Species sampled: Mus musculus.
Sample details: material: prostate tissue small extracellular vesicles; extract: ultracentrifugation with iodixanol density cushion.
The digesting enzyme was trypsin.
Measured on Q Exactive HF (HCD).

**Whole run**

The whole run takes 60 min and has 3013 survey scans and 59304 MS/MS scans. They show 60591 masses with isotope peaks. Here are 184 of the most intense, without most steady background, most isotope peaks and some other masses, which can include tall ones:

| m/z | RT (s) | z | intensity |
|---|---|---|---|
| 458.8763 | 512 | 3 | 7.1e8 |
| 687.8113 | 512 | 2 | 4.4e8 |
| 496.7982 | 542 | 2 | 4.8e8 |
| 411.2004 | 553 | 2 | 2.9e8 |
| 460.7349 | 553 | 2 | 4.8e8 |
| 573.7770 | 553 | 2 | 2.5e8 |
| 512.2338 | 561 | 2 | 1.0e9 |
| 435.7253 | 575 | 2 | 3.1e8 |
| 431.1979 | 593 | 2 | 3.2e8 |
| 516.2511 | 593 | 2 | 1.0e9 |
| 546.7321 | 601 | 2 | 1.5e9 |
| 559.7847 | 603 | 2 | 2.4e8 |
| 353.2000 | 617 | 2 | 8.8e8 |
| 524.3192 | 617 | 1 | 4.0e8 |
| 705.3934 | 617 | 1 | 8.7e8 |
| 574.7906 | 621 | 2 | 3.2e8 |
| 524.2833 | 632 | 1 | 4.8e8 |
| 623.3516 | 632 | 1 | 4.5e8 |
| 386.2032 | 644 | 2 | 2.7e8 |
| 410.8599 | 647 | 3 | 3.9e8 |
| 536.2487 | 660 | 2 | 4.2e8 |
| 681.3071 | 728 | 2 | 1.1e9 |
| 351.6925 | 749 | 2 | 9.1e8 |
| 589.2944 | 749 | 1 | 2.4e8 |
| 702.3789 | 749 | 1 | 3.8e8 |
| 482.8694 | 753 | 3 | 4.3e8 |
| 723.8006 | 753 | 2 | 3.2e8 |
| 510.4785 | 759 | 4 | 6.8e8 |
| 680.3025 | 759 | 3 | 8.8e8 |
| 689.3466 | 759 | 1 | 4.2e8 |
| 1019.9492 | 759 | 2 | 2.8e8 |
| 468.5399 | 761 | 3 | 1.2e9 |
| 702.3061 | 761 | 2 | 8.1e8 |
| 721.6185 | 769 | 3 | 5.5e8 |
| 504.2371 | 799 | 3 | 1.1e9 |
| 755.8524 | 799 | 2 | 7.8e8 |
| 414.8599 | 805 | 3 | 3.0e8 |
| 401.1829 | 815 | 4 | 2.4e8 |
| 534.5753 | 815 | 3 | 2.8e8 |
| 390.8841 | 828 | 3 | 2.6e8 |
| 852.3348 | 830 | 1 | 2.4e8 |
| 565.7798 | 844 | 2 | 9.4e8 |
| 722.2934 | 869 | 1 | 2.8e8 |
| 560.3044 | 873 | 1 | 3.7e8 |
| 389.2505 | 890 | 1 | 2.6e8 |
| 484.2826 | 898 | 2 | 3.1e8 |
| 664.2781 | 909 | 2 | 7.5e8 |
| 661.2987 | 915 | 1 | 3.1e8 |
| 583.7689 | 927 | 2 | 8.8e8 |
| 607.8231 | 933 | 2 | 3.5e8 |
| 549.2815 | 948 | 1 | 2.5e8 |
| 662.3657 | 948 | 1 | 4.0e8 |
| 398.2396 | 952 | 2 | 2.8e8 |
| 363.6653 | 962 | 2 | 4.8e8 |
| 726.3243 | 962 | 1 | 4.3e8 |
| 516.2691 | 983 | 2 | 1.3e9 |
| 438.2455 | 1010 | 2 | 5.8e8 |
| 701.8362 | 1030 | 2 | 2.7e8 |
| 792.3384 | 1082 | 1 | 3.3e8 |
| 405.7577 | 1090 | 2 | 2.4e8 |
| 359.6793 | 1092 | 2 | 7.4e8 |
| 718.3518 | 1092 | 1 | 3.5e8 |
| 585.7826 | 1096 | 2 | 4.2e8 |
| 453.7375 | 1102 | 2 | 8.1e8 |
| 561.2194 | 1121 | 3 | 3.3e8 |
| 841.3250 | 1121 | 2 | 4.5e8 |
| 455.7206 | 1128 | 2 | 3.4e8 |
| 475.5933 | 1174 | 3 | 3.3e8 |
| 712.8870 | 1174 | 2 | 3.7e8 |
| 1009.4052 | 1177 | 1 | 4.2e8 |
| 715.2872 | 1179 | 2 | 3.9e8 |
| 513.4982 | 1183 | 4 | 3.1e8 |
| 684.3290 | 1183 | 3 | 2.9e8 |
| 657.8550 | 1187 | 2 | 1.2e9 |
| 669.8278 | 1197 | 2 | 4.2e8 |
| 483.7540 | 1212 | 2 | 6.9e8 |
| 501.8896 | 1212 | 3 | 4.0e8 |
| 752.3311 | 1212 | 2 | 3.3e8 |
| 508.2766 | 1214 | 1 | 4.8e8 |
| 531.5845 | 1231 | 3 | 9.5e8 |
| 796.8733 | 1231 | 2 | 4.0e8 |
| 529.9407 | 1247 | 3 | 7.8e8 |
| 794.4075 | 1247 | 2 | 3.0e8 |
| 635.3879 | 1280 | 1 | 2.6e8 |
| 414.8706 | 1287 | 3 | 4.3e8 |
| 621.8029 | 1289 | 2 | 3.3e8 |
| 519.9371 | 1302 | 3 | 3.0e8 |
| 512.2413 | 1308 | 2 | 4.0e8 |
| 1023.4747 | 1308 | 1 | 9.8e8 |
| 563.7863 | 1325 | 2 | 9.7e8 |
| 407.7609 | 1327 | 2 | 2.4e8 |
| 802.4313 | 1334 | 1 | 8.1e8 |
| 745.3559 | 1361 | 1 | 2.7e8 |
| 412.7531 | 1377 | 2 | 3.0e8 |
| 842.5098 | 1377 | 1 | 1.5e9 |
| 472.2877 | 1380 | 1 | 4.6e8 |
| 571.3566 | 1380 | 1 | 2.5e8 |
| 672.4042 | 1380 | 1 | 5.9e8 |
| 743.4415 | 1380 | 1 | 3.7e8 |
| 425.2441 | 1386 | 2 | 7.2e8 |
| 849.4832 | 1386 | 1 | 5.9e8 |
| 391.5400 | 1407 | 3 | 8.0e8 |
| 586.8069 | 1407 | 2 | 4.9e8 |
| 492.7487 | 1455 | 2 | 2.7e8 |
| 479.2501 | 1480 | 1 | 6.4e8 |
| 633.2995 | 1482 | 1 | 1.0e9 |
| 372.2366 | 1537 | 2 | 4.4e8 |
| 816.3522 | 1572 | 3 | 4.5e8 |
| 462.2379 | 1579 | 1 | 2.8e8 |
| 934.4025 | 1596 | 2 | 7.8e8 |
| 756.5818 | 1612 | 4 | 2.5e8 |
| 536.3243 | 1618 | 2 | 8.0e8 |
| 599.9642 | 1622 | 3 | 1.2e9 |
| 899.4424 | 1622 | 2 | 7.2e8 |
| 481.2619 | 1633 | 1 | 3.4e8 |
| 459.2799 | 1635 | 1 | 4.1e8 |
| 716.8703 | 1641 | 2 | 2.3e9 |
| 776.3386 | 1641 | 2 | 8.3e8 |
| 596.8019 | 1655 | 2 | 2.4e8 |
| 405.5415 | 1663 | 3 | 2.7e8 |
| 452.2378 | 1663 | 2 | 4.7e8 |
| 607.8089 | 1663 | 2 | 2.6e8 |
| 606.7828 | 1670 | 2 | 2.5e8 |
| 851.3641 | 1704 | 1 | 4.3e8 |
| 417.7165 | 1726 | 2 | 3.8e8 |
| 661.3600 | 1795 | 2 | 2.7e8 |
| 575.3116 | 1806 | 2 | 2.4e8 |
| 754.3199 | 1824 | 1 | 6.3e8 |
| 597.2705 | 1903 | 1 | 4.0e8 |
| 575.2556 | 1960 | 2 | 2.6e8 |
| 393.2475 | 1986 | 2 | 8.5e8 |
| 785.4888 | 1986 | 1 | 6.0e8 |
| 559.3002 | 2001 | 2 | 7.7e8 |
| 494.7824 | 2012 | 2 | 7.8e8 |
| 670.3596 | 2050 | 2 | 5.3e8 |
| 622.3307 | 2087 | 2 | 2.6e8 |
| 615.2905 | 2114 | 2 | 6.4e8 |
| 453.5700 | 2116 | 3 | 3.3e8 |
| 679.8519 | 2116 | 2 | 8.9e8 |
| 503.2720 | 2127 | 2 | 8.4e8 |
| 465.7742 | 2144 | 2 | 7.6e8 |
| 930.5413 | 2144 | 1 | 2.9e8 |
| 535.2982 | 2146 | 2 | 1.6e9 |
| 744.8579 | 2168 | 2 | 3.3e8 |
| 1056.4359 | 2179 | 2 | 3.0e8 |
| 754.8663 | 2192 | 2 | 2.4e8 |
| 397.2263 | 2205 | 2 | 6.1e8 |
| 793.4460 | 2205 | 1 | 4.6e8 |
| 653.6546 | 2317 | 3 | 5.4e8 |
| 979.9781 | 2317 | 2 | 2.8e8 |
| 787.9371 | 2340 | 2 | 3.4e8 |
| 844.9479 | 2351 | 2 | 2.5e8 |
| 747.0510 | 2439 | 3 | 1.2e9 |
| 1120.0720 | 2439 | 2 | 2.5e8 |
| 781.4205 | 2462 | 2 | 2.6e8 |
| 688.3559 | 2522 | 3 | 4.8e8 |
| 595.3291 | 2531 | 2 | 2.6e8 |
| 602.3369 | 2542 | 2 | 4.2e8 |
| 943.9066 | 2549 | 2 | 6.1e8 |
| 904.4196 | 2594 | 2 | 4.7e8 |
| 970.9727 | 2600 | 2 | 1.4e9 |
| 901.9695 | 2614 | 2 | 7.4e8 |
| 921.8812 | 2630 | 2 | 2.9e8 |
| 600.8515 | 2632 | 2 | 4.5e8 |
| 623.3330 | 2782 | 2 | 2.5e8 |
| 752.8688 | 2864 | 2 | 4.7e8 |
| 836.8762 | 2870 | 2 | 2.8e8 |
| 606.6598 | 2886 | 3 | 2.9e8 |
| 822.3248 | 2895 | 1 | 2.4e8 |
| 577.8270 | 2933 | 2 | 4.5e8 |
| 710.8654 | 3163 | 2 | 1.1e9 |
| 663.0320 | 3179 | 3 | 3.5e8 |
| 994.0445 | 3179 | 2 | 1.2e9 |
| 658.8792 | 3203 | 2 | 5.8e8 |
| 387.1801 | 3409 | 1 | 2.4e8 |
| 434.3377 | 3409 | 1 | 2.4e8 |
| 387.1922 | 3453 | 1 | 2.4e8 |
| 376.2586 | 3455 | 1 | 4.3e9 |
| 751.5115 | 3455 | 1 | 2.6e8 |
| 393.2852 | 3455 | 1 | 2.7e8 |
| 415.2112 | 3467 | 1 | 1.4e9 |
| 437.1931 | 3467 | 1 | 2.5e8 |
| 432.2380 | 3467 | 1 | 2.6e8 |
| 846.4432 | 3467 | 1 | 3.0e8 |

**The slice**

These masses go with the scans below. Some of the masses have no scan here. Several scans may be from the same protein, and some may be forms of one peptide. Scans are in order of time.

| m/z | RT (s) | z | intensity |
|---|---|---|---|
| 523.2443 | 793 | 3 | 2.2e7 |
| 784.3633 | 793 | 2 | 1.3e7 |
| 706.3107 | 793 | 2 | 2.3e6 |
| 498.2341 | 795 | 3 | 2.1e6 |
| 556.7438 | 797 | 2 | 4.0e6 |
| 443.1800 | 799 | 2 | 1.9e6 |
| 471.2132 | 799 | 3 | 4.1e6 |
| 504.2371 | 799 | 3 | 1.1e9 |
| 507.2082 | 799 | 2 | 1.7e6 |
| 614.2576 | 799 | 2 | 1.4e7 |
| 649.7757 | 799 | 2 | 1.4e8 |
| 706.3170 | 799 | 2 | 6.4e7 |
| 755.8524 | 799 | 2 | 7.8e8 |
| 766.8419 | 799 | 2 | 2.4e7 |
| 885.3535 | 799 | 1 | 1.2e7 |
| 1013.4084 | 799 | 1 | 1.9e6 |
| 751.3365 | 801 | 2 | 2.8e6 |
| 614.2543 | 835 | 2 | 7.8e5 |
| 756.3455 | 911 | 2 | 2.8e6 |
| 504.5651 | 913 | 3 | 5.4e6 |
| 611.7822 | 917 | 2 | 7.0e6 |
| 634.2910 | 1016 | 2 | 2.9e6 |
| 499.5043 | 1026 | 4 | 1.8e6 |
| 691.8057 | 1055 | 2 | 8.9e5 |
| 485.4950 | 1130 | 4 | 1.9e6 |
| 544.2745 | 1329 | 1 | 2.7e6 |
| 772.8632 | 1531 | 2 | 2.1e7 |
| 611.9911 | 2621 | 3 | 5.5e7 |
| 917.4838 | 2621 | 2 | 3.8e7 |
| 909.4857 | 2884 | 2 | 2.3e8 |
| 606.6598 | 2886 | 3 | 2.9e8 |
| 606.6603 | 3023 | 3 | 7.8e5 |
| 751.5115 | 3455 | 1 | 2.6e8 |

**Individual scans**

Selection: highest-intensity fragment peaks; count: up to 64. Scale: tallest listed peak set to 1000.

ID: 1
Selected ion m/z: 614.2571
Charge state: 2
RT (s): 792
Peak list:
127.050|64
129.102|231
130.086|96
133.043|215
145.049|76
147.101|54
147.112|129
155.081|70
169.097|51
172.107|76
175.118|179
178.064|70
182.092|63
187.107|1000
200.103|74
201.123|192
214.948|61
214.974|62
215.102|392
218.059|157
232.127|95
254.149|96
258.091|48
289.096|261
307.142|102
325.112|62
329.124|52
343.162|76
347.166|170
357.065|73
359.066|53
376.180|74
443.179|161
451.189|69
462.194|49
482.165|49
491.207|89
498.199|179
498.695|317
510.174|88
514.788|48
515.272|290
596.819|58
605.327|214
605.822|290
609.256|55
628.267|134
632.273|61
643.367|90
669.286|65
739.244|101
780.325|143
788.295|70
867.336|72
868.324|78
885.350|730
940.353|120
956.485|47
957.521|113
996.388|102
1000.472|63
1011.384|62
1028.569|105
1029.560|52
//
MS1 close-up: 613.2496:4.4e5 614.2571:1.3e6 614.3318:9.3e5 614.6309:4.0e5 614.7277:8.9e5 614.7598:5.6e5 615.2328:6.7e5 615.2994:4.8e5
Fragment ions:
ion	m/z
y1 +K	147.112
y3 +ND	376.180
y4 +D	491.207
y5 +H	628.267
y6 +C[+57.0215]	788.295
y7 +P	885.350
y7^2+	443.179
b2 +DV	215.102
b3 +Q	343.162
y1-H2O	129.102
y1-NH3	130.086
y7-H2O	867.336
y7-NH3	868.324
y8-NH3	996.388
y8-H2O^2+	498.199
y8-NH3^2+	498.695
a2	187.107
int. PC[+57.0215]	258.091
int. HDND	482.165
int. PC[+57.0215]HD	510.174
int. PC[+57.0215]HDND	739.244
imm. C(cam)	133.043
ID: DVQPC[+57.0215]HDNDK
Assignment confidence: 99%

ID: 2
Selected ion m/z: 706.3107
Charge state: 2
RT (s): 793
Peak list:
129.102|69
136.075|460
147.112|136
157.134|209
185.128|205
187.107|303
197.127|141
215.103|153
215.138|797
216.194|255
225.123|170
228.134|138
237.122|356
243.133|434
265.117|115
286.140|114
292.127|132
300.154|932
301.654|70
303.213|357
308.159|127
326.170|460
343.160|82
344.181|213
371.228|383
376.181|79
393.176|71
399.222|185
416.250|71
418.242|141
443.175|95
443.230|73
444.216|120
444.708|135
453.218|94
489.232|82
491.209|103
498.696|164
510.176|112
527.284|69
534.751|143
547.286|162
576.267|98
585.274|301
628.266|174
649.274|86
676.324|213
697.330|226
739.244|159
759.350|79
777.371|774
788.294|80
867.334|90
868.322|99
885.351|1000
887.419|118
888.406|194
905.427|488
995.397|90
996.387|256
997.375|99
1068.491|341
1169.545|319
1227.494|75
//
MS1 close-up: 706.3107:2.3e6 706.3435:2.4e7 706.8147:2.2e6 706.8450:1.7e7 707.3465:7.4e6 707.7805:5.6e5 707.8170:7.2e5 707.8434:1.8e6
Compared with scan 1, the neutral mass is about 184.11 Da heavier. Recurring here: scan 1's y1, y3, y4, y5, y6, y7 and y7^2+.
Fragment ions:
ion	m/z
y1 +K	147.112
y3 +ND	376.181
y4 +D	491.209
y5 +H	628.266
y6 +C[+57.0215]	788.294
y7 +P	885.351
y7^2+	443.175
y10 +DVQ	1227.494
b2 +LA	185.128
b3 +D	300.154
b4 +V	399.222
b5 +Q	527.284
y1-H2O	129.102
y7-H2O	867.334
y7-NH3	868.322
y8-H2O	995.397
y8-NH3	996.387
y8-NH3^2+	498.696
a2	157.134
a4	371.228
int. ADV	286.140
int. DVQ	343.160
int. PC[+57.0215]HD	510.176
int. PC[+57.0215]HDND	739.244
ID: LADVQPC[+57.0215]HDNDK
Assignment confidence: 90%

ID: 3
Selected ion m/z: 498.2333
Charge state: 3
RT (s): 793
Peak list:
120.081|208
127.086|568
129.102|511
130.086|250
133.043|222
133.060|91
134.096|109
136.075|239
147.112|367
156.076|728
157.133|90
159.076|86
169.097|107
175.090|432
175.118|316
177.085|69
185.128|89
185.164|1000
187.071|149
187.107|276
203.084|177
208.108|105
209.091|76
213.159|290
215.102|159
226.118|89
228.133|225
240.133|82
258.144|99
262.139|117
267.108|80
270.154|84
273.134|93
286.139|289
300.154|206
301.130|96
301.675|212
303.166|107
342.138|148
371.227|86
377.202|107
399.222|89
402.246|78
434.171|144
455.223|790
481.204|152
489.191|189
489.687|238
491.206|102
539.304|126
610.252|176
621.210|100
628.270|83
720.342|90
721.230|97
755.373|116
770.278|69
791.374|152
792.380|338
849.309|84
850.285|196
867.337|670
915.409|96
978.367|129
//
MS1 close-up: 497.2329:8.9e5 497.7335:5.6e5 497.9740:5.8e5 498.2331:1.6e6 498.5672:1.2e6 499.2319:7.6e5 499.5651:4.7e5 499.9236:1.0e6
Fragment ions: no ion series assigned
ID: no peptide assigned

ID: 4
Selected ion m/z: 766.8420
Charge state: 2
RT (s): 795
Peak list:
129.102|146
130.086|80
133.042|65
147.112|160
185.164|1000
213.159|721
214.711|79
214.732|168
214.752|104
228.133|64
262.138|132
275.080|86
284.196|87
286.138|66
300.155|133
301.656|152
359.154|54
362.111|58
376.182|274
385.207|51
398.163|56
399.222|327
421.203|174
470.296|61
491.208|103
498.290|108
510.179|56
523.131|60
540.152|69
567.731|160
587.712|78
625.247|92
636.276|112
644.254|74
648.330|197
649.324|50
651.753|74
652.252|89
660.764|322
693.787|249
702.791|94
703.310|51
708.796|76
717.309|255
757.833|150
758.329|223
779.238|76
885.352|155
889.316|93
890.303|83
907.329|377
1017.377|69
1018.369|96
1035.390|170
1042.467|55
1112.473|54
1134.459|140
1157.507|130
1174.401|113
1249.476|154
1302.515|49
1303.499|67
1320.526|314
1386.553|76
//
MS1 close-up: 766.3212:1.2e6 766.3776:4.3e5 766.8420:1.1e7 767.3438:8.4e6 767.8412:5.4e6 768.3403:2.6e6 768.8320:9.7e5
Fragment ions: no ion series assigned
ID: not identified

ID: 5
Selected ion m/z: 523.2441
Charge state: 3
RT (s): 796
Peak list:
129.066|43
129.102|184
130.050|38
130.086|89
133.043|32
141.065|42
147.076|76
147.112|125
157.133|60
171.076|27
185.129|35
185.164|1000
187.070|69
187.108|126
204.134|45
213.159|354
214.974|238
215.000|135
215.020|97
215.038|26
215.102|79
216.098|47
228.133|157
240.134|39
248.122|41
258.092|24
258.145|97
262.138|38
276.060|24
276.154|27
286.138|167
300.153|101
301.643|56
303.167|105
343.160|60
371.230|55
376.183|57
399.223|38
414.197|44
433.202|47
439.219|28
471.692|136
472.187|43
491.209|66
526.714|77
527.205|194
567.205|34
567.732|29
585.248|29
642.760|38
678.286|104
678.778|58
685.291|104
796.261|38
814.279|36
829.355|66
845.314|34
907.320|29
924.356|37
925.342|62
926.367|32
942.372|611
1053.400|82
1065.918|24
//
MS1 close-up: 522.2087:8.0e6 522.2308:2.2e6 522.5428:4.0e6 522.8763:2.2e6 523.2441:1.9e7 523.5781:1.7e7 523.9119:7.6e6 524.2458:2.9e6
Compared with scan 2, the neutral mass is about 156.10 Da heavier. Shared peaks include scan 2's y1, y3 and y4.
Fragment ions:
ion	m/z
y1 +K	147.112
y2 +D	262.138
y3 +N	376.183
y4 +D	491.209
y5 +H[+57.0215]	685.291
y6 +C[+57.0215]	845.314
y7 +P	942.372
y7^2+	471.692
y9^2+ +VQ	585.248
y10^2+ +D	642.760
y11^2+ +A	678.286
b2 +VL	213.159
b4 +AD	399.223
y1-H2O	129.102
y1-NH3	130.086
y7-H2O	924.356
y7-NH3	925.342
y8-NH3	1053.400
y8-H2O^2+	526.714
y8-NH3^2+	527.205
a2	185.164
a4	371.230
int. LA-CO	157.133
int. LA	185.129
int. AD	187.070
int. DV-CO	187.108
int. DV	215.102
int. VQ	228.133
int. PC[+57.0215]	258.092
int. ADV	286.138
int. LAD	300.153
int. DVQ	343.160
int. ADVQ	414.197
imm. C(cam)	133.043
ID: VLADVQPC[+57.0215]H[+57.0215]DNDK
Assignment confidence: 85%
Other contenders: other - 15%

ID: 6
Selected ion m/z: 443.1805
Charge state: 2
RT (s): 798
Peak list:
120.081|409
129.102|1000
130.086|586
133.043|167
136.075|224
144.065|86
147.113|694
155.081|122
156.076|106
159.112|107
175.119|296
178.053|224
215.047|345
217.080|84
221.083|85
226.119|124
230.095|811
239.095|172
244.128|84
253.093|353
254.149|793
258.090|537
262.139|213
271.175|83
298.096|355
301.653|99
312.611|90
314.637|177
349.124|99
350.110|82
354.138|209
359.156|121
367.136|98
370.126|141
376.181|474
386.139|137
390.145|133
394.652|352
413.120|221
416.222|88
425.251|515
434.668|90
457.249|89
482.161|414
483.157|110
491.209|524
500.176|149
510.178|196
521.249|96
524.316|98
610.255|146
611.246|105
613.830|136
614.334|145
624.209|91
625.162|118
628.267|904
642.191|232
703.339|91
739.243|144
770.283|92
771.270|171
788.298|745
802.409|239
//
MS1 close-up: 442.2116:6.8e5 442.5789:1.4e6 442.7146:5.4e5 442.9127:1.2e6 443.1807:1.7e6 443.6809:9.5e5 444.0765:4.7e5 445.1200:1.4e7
Relative to scan 1, this peptide measures about 342.15 Da lighter. The two peak together, so the shorter may have broken off the longer in the ion source. The peaks in common include that scan's y1, y3, y4, y5 and y6.
Fragment ions:
ion	m/z
y1 +K	147.113
y2 +D	262.139
y3 +N	376.181
y4 +D	491.209
y5 +H	628.267
y5^2+	314.637
y6 +C[+57.0215]	788.298
y6^2+	394.652
b2 +PC[+57.0215]	258.090
b4 +HD	510.178
b5^2+ +N	312.611
b6 +D	739.243
b6^2+	370.126
y1-H2O	129.102
y1-NH3	130.086
y2-H2O	244.128
y3-NH3	359.156
y5-H2O	610.255
y5-NH3	611.246
y6-H2O	770.283
y6-NH3	771.270
y6-NH3^2+	386.139
a2	230.095
p-NH3^2+	434.668
int. HD	253.093
int. C[+57.0215]H	298.096
int. HDN	367.136
int. C[+57.0215]HD	413.120
int. HDND	482.161
imm. C(cam)	133.043
ID: PC[+57.0215]HDNDK
Assignment confidence: 99%

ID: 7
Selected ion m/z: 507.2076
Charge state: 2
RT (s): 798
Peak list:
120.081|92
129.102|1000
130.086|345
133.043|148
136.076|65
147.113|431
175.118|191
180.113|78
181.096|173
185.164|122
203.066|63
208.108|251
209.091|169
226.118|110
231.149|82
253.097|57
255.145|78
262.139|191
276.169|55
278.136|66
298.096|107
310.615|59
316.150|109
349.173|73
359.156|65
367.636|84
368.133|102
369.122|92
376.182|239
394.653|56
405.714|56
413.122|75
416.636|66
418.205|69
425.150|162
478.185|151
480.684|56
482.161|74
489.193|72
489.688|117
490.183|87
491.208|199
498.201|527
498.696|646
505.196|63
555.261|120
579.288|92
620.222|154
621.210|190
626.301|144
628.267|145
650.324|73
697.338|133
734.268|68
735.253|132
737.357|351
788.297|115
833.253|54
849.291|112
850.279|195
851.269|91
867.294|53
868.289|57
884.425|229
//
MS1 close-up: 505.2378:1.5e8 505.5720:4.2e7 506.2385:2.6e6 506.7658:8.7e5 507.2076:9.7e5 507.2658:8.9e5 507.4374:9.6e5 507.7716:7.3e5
Compared with scan 6, the neutral mass is about 128.05 Da heavier. The two peak together, so the shorter may have broken off the longer in the ion source. Shared peaks include that scan's y1, y2, y3, y4, y5, y6 and y6^2+.
Fragment ions:
ion	m/z
y1 +K	147.113
y2 +D	262.139
y3 +N	376.182
y4 +D	491.208
y5 +H	628.267
y6 +C[+57.0215]	788.297
y6^2+	394.653
b2 +QP	226.118
y1-H2O	129.102
y1-NH3	130.086
y3-NH3	359.156
b2-H2O	208.108
b2-NH3	209.091
b3-NH3	369.122
b4-H2O	505.196
b5-H2O	620.222
b5-NH3	621.210
b5-H2O^2+	310.615
b6-H2O	734.268
b6-NH3	735.253
b6-H2O^2+	367.636
b7-H2O	849.291
b7-NH3	850.279
b7-H2O^2+	425.150
p-H2O^2+	498.201
p-NH3^2+	498.696
int. C[+57.0215]H	298.096
int. C[+57.0215]HD	413.122
int. HDND	482.161
imm. C(cam)	133.043
ID: QPC[+57.0215]HDNDK
Assignment confidence: 99%

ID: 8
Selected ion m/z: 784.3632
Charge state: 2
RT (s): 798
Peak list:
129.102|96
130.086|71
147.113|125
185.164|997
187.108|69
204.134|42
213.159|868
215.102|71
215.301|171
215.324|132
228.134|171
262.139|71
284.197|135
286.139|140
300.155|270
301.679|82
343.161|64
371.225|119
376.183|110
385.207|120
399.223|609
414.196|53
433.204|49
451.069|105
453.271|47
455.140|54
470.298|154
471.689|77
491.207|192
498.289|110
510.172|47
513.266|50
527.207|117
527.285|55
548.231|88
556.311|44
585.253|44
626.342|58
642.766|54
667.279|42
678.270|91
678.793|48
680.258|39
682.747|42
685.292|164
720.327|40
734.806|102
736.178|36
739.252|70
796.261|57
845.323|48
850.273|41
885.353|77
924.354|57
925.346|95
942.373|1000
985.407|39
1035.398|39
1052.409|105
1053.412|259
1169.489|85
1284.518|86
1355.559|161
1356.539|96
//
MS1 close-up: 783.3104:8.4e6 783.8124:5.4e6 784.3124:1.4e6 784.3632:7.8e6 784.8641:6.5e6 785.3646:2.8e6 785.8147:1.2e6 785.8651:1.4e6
Fragment ions:
ion	m/z
y1 +K	147.113
y2 +D	262.139
y3 +N	376.183
y4 +D	491.207
y5 +H[+57.0215]	685.292
y6 +C[+57.0215]	845.323
y7 +P	942.373
y7^2+	471.689
y9 +VQ	1169.489
y9^2+	585.253
y10 +D	1284.518
y10^2+	642.766
y11 +A	1355.559
b2 +VL	213.159
b3 +A	284.197
b4 +D	399.223
b5 +V	498.289
b6 +Q	626.342
y1-H2O	129.102
y1-NH3	130.086
y5-H2O	667.279
y7-H2O	924.354
y7-NH3	925.346
y8-H2O	1052.409
y8-NH3	1053.412
y8-NH3^2+	527.207
a2	185.164
a4	371.225
a5	470.298
int. DV-CO	187.108
int. DV	215.102
int. VQ	228.134
int. ADV	286.139
int. LAD	300.155
int. DVQ	343.161
int. ADVQ	414.196
int. PC[+57.0215]H[+57.0215]DND	796.261
ID: VLADVQPC[+57.0215]H[+57.0215]DNDK
Assignment confidence: 45%
Other contenders: VLADVQPC[+57.0215]HD[+57.0215]NDK - 30%; other - 25%
Positional isomers that this scan does not fully resolve.

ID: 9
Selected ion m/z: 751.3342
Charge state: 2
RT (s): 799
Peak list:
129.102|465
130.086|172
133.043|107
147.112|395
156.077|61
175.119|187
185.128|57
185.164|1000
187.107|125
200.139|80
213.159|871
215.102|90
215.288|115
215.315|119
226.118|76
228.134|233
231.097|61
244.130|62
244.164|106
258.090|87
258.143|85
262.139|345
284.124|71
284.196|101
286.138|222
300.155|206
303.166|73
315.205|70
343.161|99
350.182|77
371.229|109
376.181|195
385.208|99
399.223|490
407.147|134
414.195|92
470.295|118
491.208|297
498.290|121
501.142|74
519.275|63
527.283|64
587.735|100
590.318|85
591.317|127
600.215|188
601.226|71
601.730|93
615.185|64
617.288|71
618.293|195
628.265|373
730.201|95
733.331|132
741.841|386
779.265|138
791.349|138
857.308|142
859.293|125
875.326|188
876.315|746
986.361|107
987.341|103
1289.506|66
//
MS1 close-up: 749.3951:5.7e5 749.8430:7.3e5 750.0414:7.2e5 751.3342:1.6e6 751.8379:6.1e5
Relative to scan 5, the neutral mass is about 66.06 Da lighter. Recurring here: that scan's b2, b4, y1, y2, y3 and y4. Shifted by that mass: scan 5's y6 to 779.265, y7 to 876.315.
Fragment ions:
ion	m/z
y1 +K	147.112
y2 +D	262.139
y3 +N	376.181
y4 +D	491.208
y5 +H	628.265
y6 +C[+47.9847]	779.265
y7 +P	876.315
y11	1289.506
b2 +VL	213.159
b3 +A	284.196
b4 +D	399.223
b5 +V	498.290
y1-H2O	129.102
y1-NH3	130.086
y2-H2O	244.130
y7-NH3	859.293
y8-H2O	986.361
y8-NH3	987.341
y10-NH3^2+	601.226
a2	185.164
a4	371.229
a5	470.295
int. LA	185.128
int. DV-CO	187.107
int. VQ-CO	200.139
int. DV	215.102
int. QP	226.118
int. VQ	228.134
int. ADV	286.138
int. LAD	300.155
int. DVQ	343.161
int. ADVQ	414.195
int. PC[+47.9847]HD	501.142
int. PC[+47.9847]HDN	615.185
y10-NH3^2+ 13C	601.730
ID: VLADVQPC[+47.9847]HDNDK
Assignment confidence: 90%

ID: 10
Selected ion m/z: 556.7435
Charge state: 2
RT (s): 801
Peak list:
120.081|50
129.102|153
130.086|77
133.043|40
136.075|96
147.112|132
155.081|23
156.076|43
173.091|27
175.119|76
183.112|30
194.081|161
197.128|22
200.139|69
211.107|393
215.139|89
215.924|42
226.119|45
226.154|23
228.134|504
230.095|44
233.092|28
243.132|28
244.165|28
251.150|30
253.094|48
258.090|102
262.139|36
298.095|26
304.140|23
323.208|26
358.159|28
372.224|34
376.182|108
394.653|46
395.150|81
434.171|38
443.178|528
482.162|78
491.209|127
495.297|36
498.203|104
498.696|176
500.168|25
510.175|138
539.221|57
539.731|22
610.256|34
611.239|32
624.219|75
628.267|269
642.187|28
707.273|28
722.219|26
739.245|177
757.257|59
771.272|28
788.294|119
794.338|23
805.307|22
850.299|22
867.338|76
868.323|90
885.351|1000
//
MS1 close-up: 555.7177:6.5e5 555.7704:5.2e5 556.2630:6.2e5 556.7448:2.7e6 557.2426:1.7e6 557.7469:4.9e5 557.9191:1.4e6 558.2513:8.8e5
Compared with scan 7, this peptide measures about 99.07 Da heavier. Recurring here: scan 7's y1, y2, y3, y4, y5, y6 and y6^2+.
Fragment ions:
ion	m/z
y1 +K	147.112
y2 +D	262.139
y3 +N	376.182
y4 +D	491.209
y5 +H	628.267
y6 +C[+57.0215]	788.294
y6^2+	394.653
y7 +P	885.351
y7^2+	443.178
b2 +VQ	228.134
y1-H2O	129.102
y1-NH3	130.086
y5-H2O	610.256
y5-NH3	611.239
y6-NH3	771.272
y7-H2O	867.338
y7-NH3	868.323
y7-H2O^2+	434.171
y8-H2O^2+	498.203
y8-NH3^2+	498.696
b2-NH3	211.107
a2	200.139
int. QP	226.119
int. PC[+57.0215]-CO	230.095
int. HD	253.094
int. PC[+57.0215]	258.090
int. C[+57.0215]H	298.095
int. PC[+57.0215]H	395.150
int. HDND	482.162
int. PC[+57.0215]HD	510.175
int. PC[+57.0215]HDN	624.219
int. PC[+57.0215]HDND	739.245
imm. C(cam)	133.043
ID: VQPC[+57.0215]HDNDK
Assignment confidence: 99%

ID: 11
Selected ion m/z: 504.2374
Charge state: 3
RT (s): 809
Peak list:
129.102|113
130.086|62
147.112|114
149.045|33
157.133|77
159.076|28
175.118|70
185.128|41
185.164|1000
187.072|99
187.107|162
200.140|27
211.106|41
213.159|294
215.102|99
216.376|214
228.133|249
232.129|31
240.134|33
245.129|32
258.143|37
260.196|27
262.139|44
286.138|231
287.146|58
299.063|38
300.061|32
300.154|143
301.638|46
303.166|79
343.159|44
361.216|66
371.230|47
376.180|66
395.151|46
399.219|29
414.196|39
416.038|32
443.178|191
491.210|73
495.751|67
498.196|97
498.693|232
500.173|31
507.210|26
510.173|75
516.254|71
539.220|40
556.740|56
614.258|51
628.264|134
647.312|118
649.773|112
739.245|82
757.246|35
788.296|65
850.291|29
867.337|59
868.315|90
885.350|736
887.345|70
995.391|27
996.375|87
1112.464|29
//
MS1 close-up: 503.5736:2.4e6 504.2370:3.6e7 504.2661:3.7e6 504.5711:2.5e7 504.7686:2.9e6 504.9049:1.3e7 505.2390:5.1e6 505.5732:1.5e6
Relative to scan 5, the neutral mass is about 57.02 Da lighter. Recurring here: scan 5's b2, b4, y1, y2, y3 and y4. Moved by the same mass, divided by the ion's charge: that scan's y5 to 628.264, y6 to 788.296, y7 to 885.350, y7^2+ to 443.178, y9^2+ to 556.740.
Fragment ions:
ion	m/z
y1 +K	147.112
y2 +D	262.139
y3 +N	376.180
y4 +D	491.210
y5 +H	628.264
y6 +C[+57.0215]	788.296
y7 +P	885.350
y7^2+	443.178
y8^2+ +Q	507.210
y9 +V	1112.464
y9^2+	556.740
y10^2+ +D	614.258
y11^2+ +A	649.773
b2 +VL	213.159
b4 +AD	399.219
y1-H2O	129.102
y1-NH3	130.086
y7-H2O	867.337
y7-NH3	868.315
y8-H2O	995.391
y8-NH3	996.375
y8-H2O^2+	498.196
y8-NH3^2+	498.693
a2	185.164
a4	371.230
int. LA-CO	157.133
int. AD-CO	159.076
int. LA	185.128
int. AD	187.072
int. DV-CO	187.107
int. VQ-CO	200.140
int. DV	215.102
int. VQ	228.133
int. ADV	286.138
int. LAD	300.154
int. DVQ	343.159
int. PC[+57.0215]H	395.151
int. ADVQ	414.196
int. PC[+57.0215]HD	510.173
int. PC[+57.0215]HDND	739.245
ID: VLADVQPC[+57.0215]HDNDK
Assignment confidence: 99%

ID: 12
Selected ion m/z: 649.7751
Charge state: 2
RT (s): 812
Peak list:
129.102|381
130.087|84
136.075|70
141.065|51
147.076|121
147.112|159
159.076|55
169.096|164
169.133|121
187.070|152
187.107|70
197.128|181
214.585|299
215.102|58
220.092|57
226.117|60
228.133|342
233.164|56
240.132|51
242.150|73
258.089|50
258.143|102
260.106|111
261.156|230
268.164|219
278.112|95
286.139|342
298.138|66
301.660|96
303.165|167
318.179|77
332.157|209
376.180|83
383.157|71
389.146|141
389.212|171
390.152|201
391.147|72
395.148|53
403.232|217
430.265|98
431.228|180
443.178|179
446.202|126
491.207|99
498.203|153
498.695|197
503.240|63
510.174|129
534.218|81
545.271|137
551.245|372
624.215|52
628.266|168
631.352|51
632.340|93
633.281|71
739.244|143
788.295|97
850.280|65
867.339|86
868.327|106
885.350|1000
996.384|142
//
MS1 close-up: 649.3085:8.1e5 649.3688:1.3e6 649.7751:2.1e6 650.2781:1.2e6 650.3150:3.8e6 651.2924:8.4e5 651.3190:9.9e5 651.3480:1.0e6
Against scan 1, the neutral mass is about 71.04 Da heavier. The two peak together, so the shorter may have broken off the longer in the ion source. Recurring here: that scan's y1, y3, y4, y5, y6, y7 and y7^2+. Moved by the same mass: that scan's b2 to 286.139 (b3 here).
Fragment ions:
ion	m/z
y1 +K	147.112
y3 +ND	376.180
y4 +D	491.207
y5 +H	628.266
y6 +C[+57.0215]	788.295
y7 +P	885.350
y7^2+	443.178
b2 +AD	187.070
b3 +V	286.139
y1-H2O	129.102
y1-NH3	130.087
y7-H2O	867.339
y7-NH3	868.327
y8-NH3	996.384
y8-H2O^2+	498.203
y8-NH3^2+	498.695
a2	159.076
a3	258.143
int. PC[+57.0215]H	395.148
int. PC[+57.0215]HD	510.174
int. PC[+57.0215]HDN	624.215
int. PC[+57.0215]HDND	739.244
ID: ADVQPC[+57.0215]HDNDK
Assignment confidence: 99%

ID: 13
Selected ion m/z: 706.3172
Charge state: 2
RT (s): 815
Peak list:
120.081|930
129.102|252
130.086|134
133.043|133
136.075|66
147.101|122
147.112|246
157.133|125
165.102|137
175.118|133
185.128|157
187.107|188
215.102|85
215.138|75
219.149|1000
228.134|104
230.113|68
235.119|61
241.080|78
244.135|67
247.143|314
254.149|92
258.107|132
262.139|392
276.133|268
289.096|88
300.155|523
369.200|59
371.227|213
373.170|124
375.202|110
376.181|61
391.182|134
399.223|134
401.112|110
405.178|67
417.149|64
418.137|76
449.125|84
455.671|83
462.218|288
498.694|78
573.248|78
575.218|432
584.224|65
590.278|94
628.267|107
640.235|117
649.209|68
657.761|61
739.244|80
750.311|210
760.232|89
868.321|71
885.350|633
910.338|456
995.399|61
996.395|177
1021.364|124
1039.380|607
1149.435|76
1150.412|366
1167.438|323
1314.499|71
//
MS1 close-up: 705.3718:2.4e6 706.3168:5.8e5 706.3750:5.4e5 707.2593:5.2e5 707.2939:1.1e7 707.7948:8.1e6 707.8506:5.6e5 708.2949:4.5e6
The same precursor as scan 2 and at about the same time. Recurring here: scan 2's b2, b3, b4, y1, y3, y5 and y7.
Fragment ions:
ion	m/z
y1 +K	147.112
y2 +D	262.139
y3 +N	376.181
y5 +HD	628.267
y7 +PC[+57.0215]	885.350
b2 +LA	185.128
b3 +D	300.155
b4 +V	399.223
y1-H2O	129.102
y1-NH3	130.086
y7-NH3	868.321
y8-H2O	995.399
y8-NH3^2+	498.694
a2	157.133
a4	371.227
int. PC[+57.0215]HDND	739.244
imm. C(cam)	133.043
ID: LADVQPC[+57.0215]HDNDK
Assignment confidence: 99%

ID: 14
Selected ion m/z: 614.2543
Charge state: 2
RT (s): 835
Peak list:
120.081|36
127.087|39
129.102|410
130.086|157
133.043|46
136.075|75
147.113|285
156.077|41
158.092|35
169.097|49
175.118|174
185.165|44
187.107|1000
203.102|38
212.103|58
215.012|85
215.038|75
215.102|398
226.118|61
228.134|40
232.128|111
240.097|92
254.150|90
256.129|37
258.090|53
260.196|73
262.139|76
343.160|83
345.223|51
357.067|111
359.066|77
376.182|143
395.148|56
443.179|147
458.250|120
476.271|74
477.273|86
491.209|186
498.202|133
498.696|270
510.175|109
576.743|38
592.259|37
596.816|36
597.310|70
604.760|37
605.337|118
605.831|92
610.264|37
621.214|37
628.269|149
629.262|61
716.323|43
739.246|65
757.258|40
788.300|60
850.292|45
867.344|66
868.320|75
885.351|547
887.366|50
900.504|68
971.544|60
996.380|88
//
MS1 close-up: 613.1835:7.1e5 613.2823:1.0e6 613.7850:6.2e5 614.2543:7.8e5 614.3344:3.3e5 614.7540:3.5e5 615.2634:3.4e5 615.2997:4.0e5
The same precursor as scan 1. The peaks in common include that scan's b3, y1, y3, y4, y5, y6, y7 and y7^2+.
Fragment ions:
ion	m/z
y1 +K	147.113
y2 +D	262.139
y3 +N	376.182
y4 +D	491.209
y5 +H	628.269
y6 +C[+57.0215]	788.300
y7 +P	885.351
y7^2+	443.179
b2 +DV	215.102
b3 +Q	343.160
y1-H2O	129.102
y1-NH3	130.086
y7-H2O	867.344
y7-NH3	868.320
y8-NH3	996.380
y8-H2O^2+	498.202
y8-NH3^2+	498.696
a2	187.107
int. QP	226.118
int. VQ	228.134
int. PC[+57.0215]	258.090
int. PC[+57.0215]H	395.148
int. PC[+57.0215]HD	510.175
int. PC[+57.0215]HDND	739.246
imm. C(cam)	133.043
ID: DVQPC[+57.0215]HDNDK
Assignment confidence: 99%

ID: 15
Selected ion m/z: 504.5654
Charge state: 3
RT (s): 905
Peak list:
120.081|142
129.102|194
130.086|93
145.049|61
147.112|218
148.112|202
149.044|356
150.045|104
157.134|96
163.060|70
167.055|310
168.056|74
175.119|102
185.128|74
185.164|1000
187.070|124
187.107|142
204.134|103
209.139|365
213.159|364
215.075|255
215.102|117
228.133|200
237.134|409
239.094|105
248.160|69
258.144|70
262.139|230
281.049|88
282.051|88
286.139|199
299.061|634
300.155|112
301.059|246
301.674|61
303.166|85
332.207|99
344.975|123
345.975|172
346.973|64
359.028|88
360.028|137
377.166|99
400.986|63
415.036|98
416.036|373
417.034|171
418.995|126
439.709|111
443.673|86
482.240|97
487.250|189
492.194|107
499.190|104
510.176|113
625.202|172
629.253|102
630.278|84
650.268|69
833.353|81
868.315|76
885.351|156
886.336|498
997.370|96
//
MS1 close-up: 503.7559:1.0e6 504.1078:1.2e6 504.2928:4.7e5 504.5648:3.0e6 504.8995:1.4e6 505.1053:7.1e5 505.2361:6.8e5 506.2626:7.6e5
Relative to scan 11, this peptide measures about 0.98 Da heavier. The peaks in common include scan 11's b2, y1 and y2. Moved by the same mass, divided by the ion's charge: that scan's y3 to 377.166, y4 to 492.194, y5 to 629.253, y7 to 886.336, y7^2+ to 443.673.
Fragment ions:
ion	m/z
y1 +K	147.112
y2 +D	262.139
y3 +N[+0.9840]	377.166
y4 +D	492.194
y5 +H	629.253
y7 +PC[+57.0215]	886.336
y7^2+	443.673
y11^2+	650.268
b2 +VL	213.159
y1-H2O	129.102
y1-NH3	130.086
y7-H2O	868.315
y8-NH3	997.370
y8-NH3^2+	499.190
a2	185.164
int. ADV	286.139
int. LAD	300.155
int. PC[+57.0215]HD	510.176
int. PC[+57.0215]HDN[+0.9840]	625.202
ID: VLADVQPC[+57.0215]HDN[+0.9840]DK
Assignment confidence: 99%

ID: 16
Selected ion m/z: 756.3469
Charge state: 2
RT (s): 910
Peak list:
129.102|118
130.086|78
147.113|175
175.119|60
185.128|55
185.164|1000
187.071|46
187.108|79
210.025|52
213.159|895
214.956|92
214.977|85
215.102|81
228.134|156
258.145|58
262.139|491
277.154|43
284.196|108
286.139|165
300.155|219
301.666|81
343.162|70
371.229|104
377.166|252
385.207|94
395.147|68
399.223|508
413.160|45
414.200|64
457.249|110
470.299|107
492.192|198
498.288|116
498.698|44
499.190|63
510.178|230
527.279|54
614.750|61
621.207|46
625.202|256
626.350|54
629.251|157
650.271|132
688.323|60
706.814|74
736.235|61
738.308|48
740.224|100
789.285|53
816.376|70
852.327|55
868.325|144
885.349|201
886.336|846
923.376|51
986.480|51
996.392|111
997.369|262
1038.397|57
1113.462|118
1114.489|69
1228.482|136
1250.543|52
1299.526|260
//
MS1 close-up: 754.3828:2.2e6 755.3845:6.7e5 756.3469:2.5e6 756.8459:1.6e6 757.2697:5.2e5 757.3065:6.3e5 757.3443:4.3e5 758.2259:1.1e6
The same neutral mass as scan 15, at another charge and at about the same time. The peaks in common include that scan's b2, y1, y2, y3, y4, y5, y7 and y11^2+.
Fragment ions:
ion	m/z
y1 +K	147.113
y2 +D	262.139
y3 +N[+0.9840]	377.166
y4 +D	492.192
y5 +H	629.251
y6 +C[+57.0215]	789.285
y6^2+	395.147
y7 +P	886.336
y9 +VQ	1113.462
y10 +D	1228.482
y10^2+	614.750
y11 +A	1299.526
y11^2+	650.271
y12^2+ +L	706.814
b2 +VL	213.159
b3 +A	284.196
b4 +D	399.223
b5 +V	498.288
b6 +Q	626.350
b11	1250.543
y1-H2O	129.102
y1-NH3	130.086
y7-H2O	868.325
y8-H2O	996.392
y8-NH3	997.369
y8-H2O^2+	498.698
y8-NH3^2+	499.190
a2	185.164
a4	371.229
a5	470.299
int. LA	185.128
int. AD	187.071
int. DV-CO	187.108
int. DV	215.102
int. VQ	228.134
int. ADV	286.139
int. LAD	300.155
int. DVQ	343.162
int. ADVQ	414.200
int. PC[+57.0215]HD	510.178
int. PC[+57.0215]HDN[+0.9840]	625.202
int. PC[+57.0215]HDN[+0.9840]D	740.224
ID: VLADVQPC[+57.0215]HDN[+0.9840]DK
Assignment confidence: 99%

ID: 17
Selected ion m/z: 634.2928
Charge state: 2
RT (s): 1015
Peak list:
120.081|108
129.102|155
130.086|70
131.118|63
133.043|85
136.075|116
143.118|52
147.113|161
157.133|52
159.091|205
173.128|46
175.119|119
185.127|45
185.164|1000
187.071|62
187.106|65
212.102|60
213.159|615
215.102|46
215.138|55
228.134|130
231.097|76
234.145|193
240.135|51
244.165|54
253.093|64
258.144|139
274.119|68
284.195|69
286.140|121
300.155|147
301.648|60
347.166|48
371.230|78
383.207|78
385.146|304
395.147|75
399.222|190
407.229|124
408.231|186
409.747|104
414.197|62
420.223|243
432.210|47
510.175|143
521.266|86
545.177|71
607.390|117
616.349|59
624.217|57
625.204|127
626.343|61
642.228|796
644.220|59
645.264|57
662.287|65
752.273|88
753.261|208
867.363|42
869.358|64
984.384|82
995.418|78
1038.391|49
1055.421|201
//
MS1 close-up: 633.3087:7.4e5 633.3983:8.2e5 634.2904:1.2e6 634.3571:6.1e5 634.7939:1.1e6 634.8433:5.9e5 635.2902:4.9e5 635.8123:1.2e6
Against scan 11, this peptide measures about 243.12 Da lighter. Recurring here: that scan's b2 and b4. Shifted by that mass: that scan's y5 to 385.146 (y3 here), y6 to 545.177 (y4 here), y7 to 642.228 (y5 here), y9 to 869.358 (y7 here).
Fragment ions:
ion	m/z
y3 +HDN	385.146
y4 +C[+57.0215]	545.177
y5 +P	642.228
y7 +VQ	869.358
y8 +D	984.384
y9 +A	1055.421
b2 +VL	213.159
b3 +A	284.195
b4 +D	399.222
b6 +VQ	626.343
y5-H2O	624.217
y5-NH3	625.204
y6-H2O	752.273
y6-NH3	753.261
y9-NH3	1038.391
a2	185.164
a4	371.230
int. LA-CO	157.133
int. LA	185.127
int. AD	187.071
int. DV-CO	187.106
int. DV	215.102
int. VQ	228.134
int. HD	253.093
int. ADV	286.140
int. LAD	300.155
int. PC[+57.0215]H	395.147
int. ADVQ	414.197
int. PC[+57.0215]HD	510.175
imm. C(cam)	133.043
ID: VLADVQPC[+57.0215]HDN
Assignment confidence: 99%

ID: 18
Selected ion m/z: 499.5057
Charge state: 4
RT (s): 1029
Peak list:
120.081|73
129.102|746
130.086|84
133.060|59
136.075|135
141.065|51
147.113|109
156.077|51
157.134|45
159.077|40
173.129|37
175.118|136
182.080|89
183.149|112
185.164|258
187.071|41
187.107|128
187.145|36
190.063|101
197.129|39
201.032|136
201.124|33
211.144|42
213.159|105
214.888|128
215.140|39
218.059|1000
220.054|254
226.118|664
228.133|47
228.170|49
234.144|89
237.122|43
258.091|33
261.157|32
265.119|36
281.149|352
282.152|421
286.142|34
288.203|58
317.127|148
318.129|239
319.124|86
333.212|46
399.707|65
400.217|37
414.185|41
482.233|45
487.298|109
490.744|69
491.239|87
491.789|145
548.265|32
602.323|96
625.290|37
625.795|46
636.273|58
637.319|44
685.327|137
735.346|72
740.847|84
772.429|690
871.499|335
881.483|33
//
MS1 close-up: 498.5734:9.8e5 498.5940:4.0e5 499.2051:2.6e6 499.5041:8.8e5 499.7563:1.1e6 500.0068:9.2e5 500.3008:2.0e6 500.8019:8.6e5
Fragment ions:
ion	m/z
y1 +K	147.113
y2 +S	234.144
y3 +V	333.212
y11^2+	685.327
b2 +VL	213.159
y1-H2O	129.102
y1-NH3	130.086
y4-NH3^2+	215.140
y12-NH3^2+	740.847
a2	185.164
ID: VLADVQPC[+57.0215]H[+57.0215]DNDKIVSK
Assignment confidence: 10%
Other contenders: VLADVQPC[+57.0215]HDND[+57.0215]KIVSK - 10%; VLADVQPC[+57.0215]HD[+57.0215]NDKIVSK - 10%; other - 70%
Positional isomers that this scan does not fully resolve.

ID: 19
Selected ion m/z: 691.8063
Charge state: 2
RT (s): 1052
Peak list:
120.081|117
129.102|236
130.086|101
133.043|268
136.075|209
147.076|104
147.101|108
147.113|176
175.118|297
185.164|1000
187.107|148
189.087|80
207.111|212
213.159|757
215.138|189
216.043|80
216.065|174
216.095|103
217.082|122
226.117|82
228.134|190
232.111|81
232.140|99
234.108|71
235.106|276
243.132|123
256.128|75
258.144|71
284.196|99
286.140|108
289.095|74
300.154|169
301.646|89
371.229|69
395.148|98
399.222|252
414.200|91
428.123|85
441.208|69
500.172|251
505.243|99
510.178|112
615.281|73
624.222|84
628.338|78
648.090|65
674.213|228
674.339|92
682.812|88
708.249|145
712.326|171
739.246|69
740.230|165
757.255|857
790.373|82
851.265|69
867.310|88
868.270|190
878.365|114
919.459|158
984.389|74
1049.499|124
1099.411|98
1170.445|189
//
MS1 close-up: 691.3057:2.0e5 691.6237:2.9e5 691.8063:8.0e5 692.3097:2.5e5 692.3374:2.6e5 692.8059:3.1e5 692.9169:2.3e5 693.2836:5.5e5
Relative to scan 17, this peptide measures about 115.03 Da heavier. Shared peaks include that scan's b2, b3 and b4. Moved by the same mass: that scan's y3 to 500.172 (y4 here), y5 to 757.255 (y6 here), y7 to 984.389 (y8 here), y8 to 1099.411 (y9 here), y9 to 1170.445 (y10 here).
Fragment ions:
ion	m/z
y4	500.172
y6 +PC[+57.0215]	757.255
y8 +VQ	984.389
y9 +D	1099.411
y10 +A	1170.445
b2 +VL	213.159
b3 +A	284.196
b4 +D	399.222
y6-H2O	739.246
y6-NH3	740.230
y7-H2O	867.310
a2	185.164
a4	371.229
int. ADV	286.140
int. LAD	300.154
int. PC[+57.0215]H	395.148
int. ADVQ	414.200
int. PC[+57.0215]HD	510.178
int. PC[+57.0215]HDN	624.222
imm. C(cam)	133.043
ID: VLADVQPC[+57.0215]HDND
Assignment confidence: 80%
Other contenders: other - 20%

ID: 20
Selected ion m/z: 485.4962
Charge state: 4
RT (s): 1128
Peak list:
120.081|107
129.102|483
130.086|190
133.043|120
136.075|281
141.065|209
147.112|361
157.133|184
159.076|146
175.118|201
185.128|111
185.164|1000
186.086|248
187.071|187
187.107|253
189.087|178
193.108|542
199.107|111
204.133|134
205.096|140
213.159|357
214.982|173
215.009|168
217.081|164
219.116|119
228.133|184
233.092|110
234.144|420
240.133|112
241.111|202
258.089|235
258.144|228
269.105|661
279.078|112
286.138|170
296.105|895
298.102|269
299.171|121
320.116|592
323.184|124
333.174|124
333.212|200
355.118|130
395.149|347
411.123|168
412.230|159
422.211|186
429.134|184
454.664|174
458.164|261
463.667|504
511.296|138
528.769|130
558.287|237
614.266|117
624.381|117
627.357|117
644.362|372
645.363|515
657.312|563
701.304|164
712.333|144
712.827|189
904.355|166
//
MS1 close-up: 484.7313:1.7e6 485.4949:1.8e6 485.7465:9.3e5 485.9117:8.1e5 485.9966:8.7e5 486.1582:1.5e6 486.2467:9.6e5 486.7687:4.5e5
Against scan 15, the neutral mass is about 427.28 Da heavier. Shared peaks include that scan's b2 and y1. Shifted by that mass, divided by the ion's charge: scan 15's y7^2+ to 657.312 (y11^2+ here).
Fragment ions:
ion	m/z
y1 +K	147.112
y2 +S	234.144
y3 +V	333.212
y9^2+	528.769
y11^2+ +PC[+57.0215]	657.312
b2 +VL	213.159
y1-H2O	129.102
y1-NH3	130.086
y12-H2O^2+	712.333
y12-NH3^2+	712.827
a2	185.164
int. ADV	286.138
int. PC[+57.0215]H	395.149
imm. C(cam)	133.043
ID: VLADVQPC[+57.0215]HDN[+0.9840]DKIVSK
Assignment confidence: 80%
Other contenders: other - 20%

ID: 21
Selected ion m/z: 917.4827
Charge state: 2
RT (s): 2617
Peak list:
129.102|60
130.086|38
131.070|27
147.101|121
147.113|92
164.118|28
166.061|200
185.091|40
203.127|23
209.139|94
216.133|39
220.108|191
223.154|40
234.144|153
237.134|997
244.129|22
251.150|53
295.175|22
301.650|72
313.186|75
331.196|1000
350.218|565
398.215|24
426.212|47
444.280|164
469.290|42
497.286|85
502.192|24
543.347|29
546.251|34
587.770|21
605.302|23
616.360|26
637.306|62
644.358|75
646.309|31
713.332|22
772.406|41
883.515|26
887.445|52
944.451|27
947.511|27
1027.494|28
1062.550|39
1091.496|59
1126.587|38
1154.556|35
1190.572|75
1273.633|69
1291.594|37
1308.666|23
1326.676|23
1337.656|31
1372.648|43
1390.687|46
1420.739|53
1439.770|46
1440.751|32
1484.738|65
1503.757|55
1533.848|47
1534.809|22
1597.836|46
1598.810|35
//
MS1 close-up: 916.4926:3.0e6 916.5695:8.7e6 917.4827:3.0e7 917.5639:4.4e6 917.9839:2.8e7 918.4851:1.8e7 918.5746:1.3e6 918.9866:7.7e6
Fragment ions:
ion	m/z
y1 +K	147.113
y2 +S	234.144
y3 +P	331.196
y4 +I	444.280
y5 +V	543.347
y9	947.511
y10 +D	1062.550
y12 +FQ	1337.656
y13 +F	1484.738
y14 +I	1597.836
b2 +VH	237.134
b3 +I	350.218
b4 +F	497.286
b5 +F	644.358
b6 +Q	772.406
b7 +D	887.445
b8 +G	944.451
b9 +M[+15.9949]	1091.496
b9^2+	546.251
b10 +V	1190.572
b11 +T	1291.594
b11^2+	646.309
b12 +V	1390.687
b13 +I	1503.757
y1-H2O	129.102
y1-NH3	130.086
y2-H2O	216.133
y3-H2O	313.186
y13-CH4SO	1420.739
b9-CH4SO	1027.494
b11-H2O^2+	637.306
b12-CH4SO	1326.676
b12-H2O	1372.648
b13-CH4SO	1439.770
a2	209.139
a4	469.290
a5	616.360
int. PS	185.091
int. HI-CO	223.154
int. HI	251.150
int. HIF	398.215
ID: VHIFFQDGM[+15.9949]VTVIPSK
Assignment confidence: 99%

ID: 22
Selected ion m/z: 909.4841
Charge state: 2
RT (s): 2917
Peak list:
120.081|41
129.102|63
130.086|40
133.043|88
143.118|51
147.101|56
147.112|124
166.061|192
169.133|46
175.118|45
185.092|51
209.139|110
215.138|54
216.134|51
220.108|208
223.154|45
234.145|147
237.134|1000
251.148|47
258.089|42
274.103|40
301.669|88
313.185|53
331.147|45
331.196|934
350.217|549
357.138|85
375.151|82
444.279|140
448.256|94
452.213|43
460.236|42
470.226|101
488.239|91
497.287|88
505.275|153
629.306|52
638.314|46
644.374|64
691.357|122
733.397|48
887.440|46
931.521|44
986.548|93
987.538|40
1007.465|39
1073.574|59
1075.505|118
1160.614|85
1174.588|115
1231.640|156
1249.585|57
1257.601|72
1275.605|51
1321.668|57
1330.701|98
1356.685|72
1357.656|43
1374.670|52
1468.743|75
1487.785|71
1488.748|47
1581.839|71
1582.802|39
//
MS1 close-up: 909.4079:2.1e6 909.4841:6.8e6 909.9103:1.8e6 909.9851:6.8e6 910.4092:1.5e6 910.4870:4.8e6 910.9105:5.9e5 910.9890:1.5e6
Compared with scan 21, the neutral mass is about 16.00 Da lighter. Recurring here: that scan's b2, b3, b4, b7, y1, y2, y3 and y4. Shifted by that mass, divided by the ion's charge: scan 21's b9 to 1075.505, b10 to 1174.588, b11 to 1275.605, b11^2+ to 638.314, b12 to 1374.670.
Fragment ions:
ion	m/z
y1 +K	147.112
y2 +S	234.145
y3 +P	331.196
y4 +I	444.279
y9	931.521
y12 +FQD	1321.668
y13 +F	1468.743
y14 +I	1581.839
b2 +VH	237.134
b3 +I	350.217
b4 +F	497.287
b7 +FQD	887.440
b9 +GM	1075.505
b10 +V	1174.588
b11 +T	1275.605
b11^2+	638.314
b12 +V	1374.670
b13 +I	1487.785
y1-H2O	129.102
y1-NH3	130.086
y2-H2O	216.134
y3-H2O	313.185
b11-H2O	1257.601
b11-H2O^2+	629.306
b12-H2O	1356.685
b12-NH3	1357.656
a2	209.139
int. PS	185.092
int. HI-CO	223.154
int. HI	251.148
imm. F	120.081
ID: VHIFFQDGMVTVIPSK
Assignment confidence: 99%

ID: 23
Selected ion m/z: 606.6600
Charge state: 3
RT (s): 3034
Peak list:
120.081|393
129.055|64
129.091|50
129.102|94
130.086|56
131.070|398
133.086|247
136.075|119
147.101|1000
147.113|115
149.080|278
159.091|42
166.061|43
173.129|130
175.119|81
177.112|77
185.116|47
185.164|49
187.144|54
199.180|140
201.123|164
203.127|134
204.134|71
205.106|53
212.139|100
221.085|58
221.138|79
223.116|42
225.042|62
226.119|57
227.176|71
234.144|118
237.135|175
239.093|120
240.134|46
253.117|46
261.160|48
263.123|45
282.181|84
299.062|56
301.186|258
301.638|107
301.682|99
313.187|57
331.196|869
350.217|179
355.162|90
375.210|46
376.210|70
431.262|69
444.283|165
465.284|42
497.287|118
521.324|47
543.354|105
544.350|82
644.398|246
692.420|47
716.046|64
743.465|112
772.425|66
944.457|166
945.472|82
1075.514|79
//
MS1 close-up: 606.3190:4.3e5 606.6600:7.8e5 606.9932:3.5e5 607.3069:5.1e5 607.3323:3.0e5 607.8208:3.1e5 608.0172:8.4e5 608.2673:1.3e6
The same neutral mass as scan 22, at another charge, but 2 min later. Shared peaks include scan 22's b2, b3, b4, b9, y1, y2, y3 and y4.
Fragment ions:
ion	m/z
y1 +K	147.113
y2 +S	234.144
y3 +P	331.196
y4 +I	444.283
y5 +V	543.354
y6 +T	644.398
y7 +V	743.465
b2 +VH	237.135
b3 +I	350.217
b4 +F	497.287
b8	944.457
b9 +M	1075.514
y1-H2O	129.102
y1-NH3	130.086
y3-H2O	313.187
imm. F	120.081
ID: VHIFFQDGMVTVIPSK
Assignment confidence: 99%

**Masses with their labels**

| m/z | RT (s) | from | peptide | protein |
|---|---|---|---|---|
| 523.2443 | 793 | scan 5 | VLADVQPC[+57.0215]H[+57.0215]DNDK | Fcgbpl1 |
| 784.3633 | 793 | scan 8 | VLADVQPC[+57.0215]H[+57.0215]DNDK (only a guess) | Fcgbpl1, if the peptide is right |
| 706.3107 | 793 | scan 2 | LADVQPC[+57.0215]HDNDK | Fcgbpl1 |
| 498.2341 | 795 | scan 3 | unknown | - |
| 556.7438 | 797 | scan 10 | VQPC[+57.0215]HDNDK | Fcgbpl1 |
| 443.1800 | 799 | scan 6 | PC[+57.0215]HDNDK | Fcgbpl1 |
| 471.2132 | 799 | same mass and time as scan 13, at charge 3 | LADVQPC[+57.0215]HDNDK | Fcgbpl1 |
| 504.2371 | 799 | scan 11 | VLADVQPC[+57.0215]HDNDK | Fcgbpl1 |
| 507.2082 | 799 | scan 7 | QPC[+57.0215]HDNDK | Fcgbpl1 |
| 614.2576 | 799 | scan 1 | DVQPC[+57.0215]HDNDK | Fcgbpl1 |
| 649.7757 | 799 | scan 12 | ADVQPC[+57.0215]HDNDK | Fcgbpl1 |
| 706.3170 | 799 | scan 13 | LADVQPC[+57.0215]HDNDK | Fcgbpl1 |
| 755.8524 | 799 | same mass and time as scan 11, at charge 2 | VLADVQPC[+57.0215]HDNDK | Fcgbpl1 |
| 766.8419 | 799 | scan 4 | unknown | - |
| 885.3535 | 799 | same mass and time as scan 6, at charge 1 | PC[+57.0215]HDNDK | Fcgbpl1 |
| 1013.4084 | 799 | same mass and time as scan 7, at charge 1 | QPC[+57.0215]HDNDK | Fcgbpl1 |
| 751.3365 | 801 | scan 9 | VLADVQPC[+47.9847]HDNDK | Fcgbpl1 |
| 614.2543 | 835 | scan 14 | DVQPC[+57.0215]HDNDK | Fcgbpl1 |
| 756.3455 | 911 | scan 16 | VLADVQPC[+57.0215]HDN[+0.9840]DK | Fcgbpl1 |
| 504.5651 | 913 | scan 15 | VLADVQPC[+57.0215]HDN[+0.9840]DK | Fcgbpl1 |
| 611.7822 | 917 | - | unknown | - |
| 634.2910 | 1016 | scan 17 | VLADVQPC[+57.0215]HDN | Fcgbpl1 |
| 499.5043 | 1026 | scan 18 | VLADVQPC[+57.0215]H[+57.0215]DNDKIVSK (only a guess) | Fcgbpl1, if the peptide is right |
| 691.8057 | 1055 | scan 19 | VLADVQPC[+57.0215]HDND (uncertain) | Fcgbpl1, if the peptide is right |
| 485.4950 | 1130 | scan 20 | VLADVQPC[+57.0215]HDN[+0.9840]DKIVSK (uncertain) | Fcgbpl1, if the peptide is right |
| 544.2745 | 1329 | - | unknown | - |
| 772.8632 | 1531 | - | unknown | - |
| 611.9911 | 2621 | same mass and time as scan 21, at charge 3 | VHIFFQDGM[+15.9949]VTVIPSK | Fcgbpl1 |
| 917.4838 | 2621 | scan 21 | VHIFFQDGM[+15.9949]VTVIPSK | Fcgbpl1 |
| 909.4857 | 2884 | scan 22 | VHIFFQDGMVTVIPSK | Fcgbpl1 |
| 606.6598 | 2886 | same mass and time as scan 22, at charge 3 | VHIFFQDGMVTVIPSK | Fcgbpl1 |
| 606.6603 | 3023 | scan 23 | VHIFFQDGMVTVIPSK | Fcgbpl1 |
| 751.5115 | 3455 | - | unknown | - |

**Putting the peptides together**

- Scans 1, 2, 5, 6, 7, 9, 10, 11, 12, 13, 14, 15, 16, 17, 21, 22 and 23: 9 peptides of Mucin-2 (Fcgbpl1, E9PVG8). These scans cover residues 2453-2465 and 2470-2485 of its 2581 residues. Scans 8, 18, 19 and 20 may belong here too.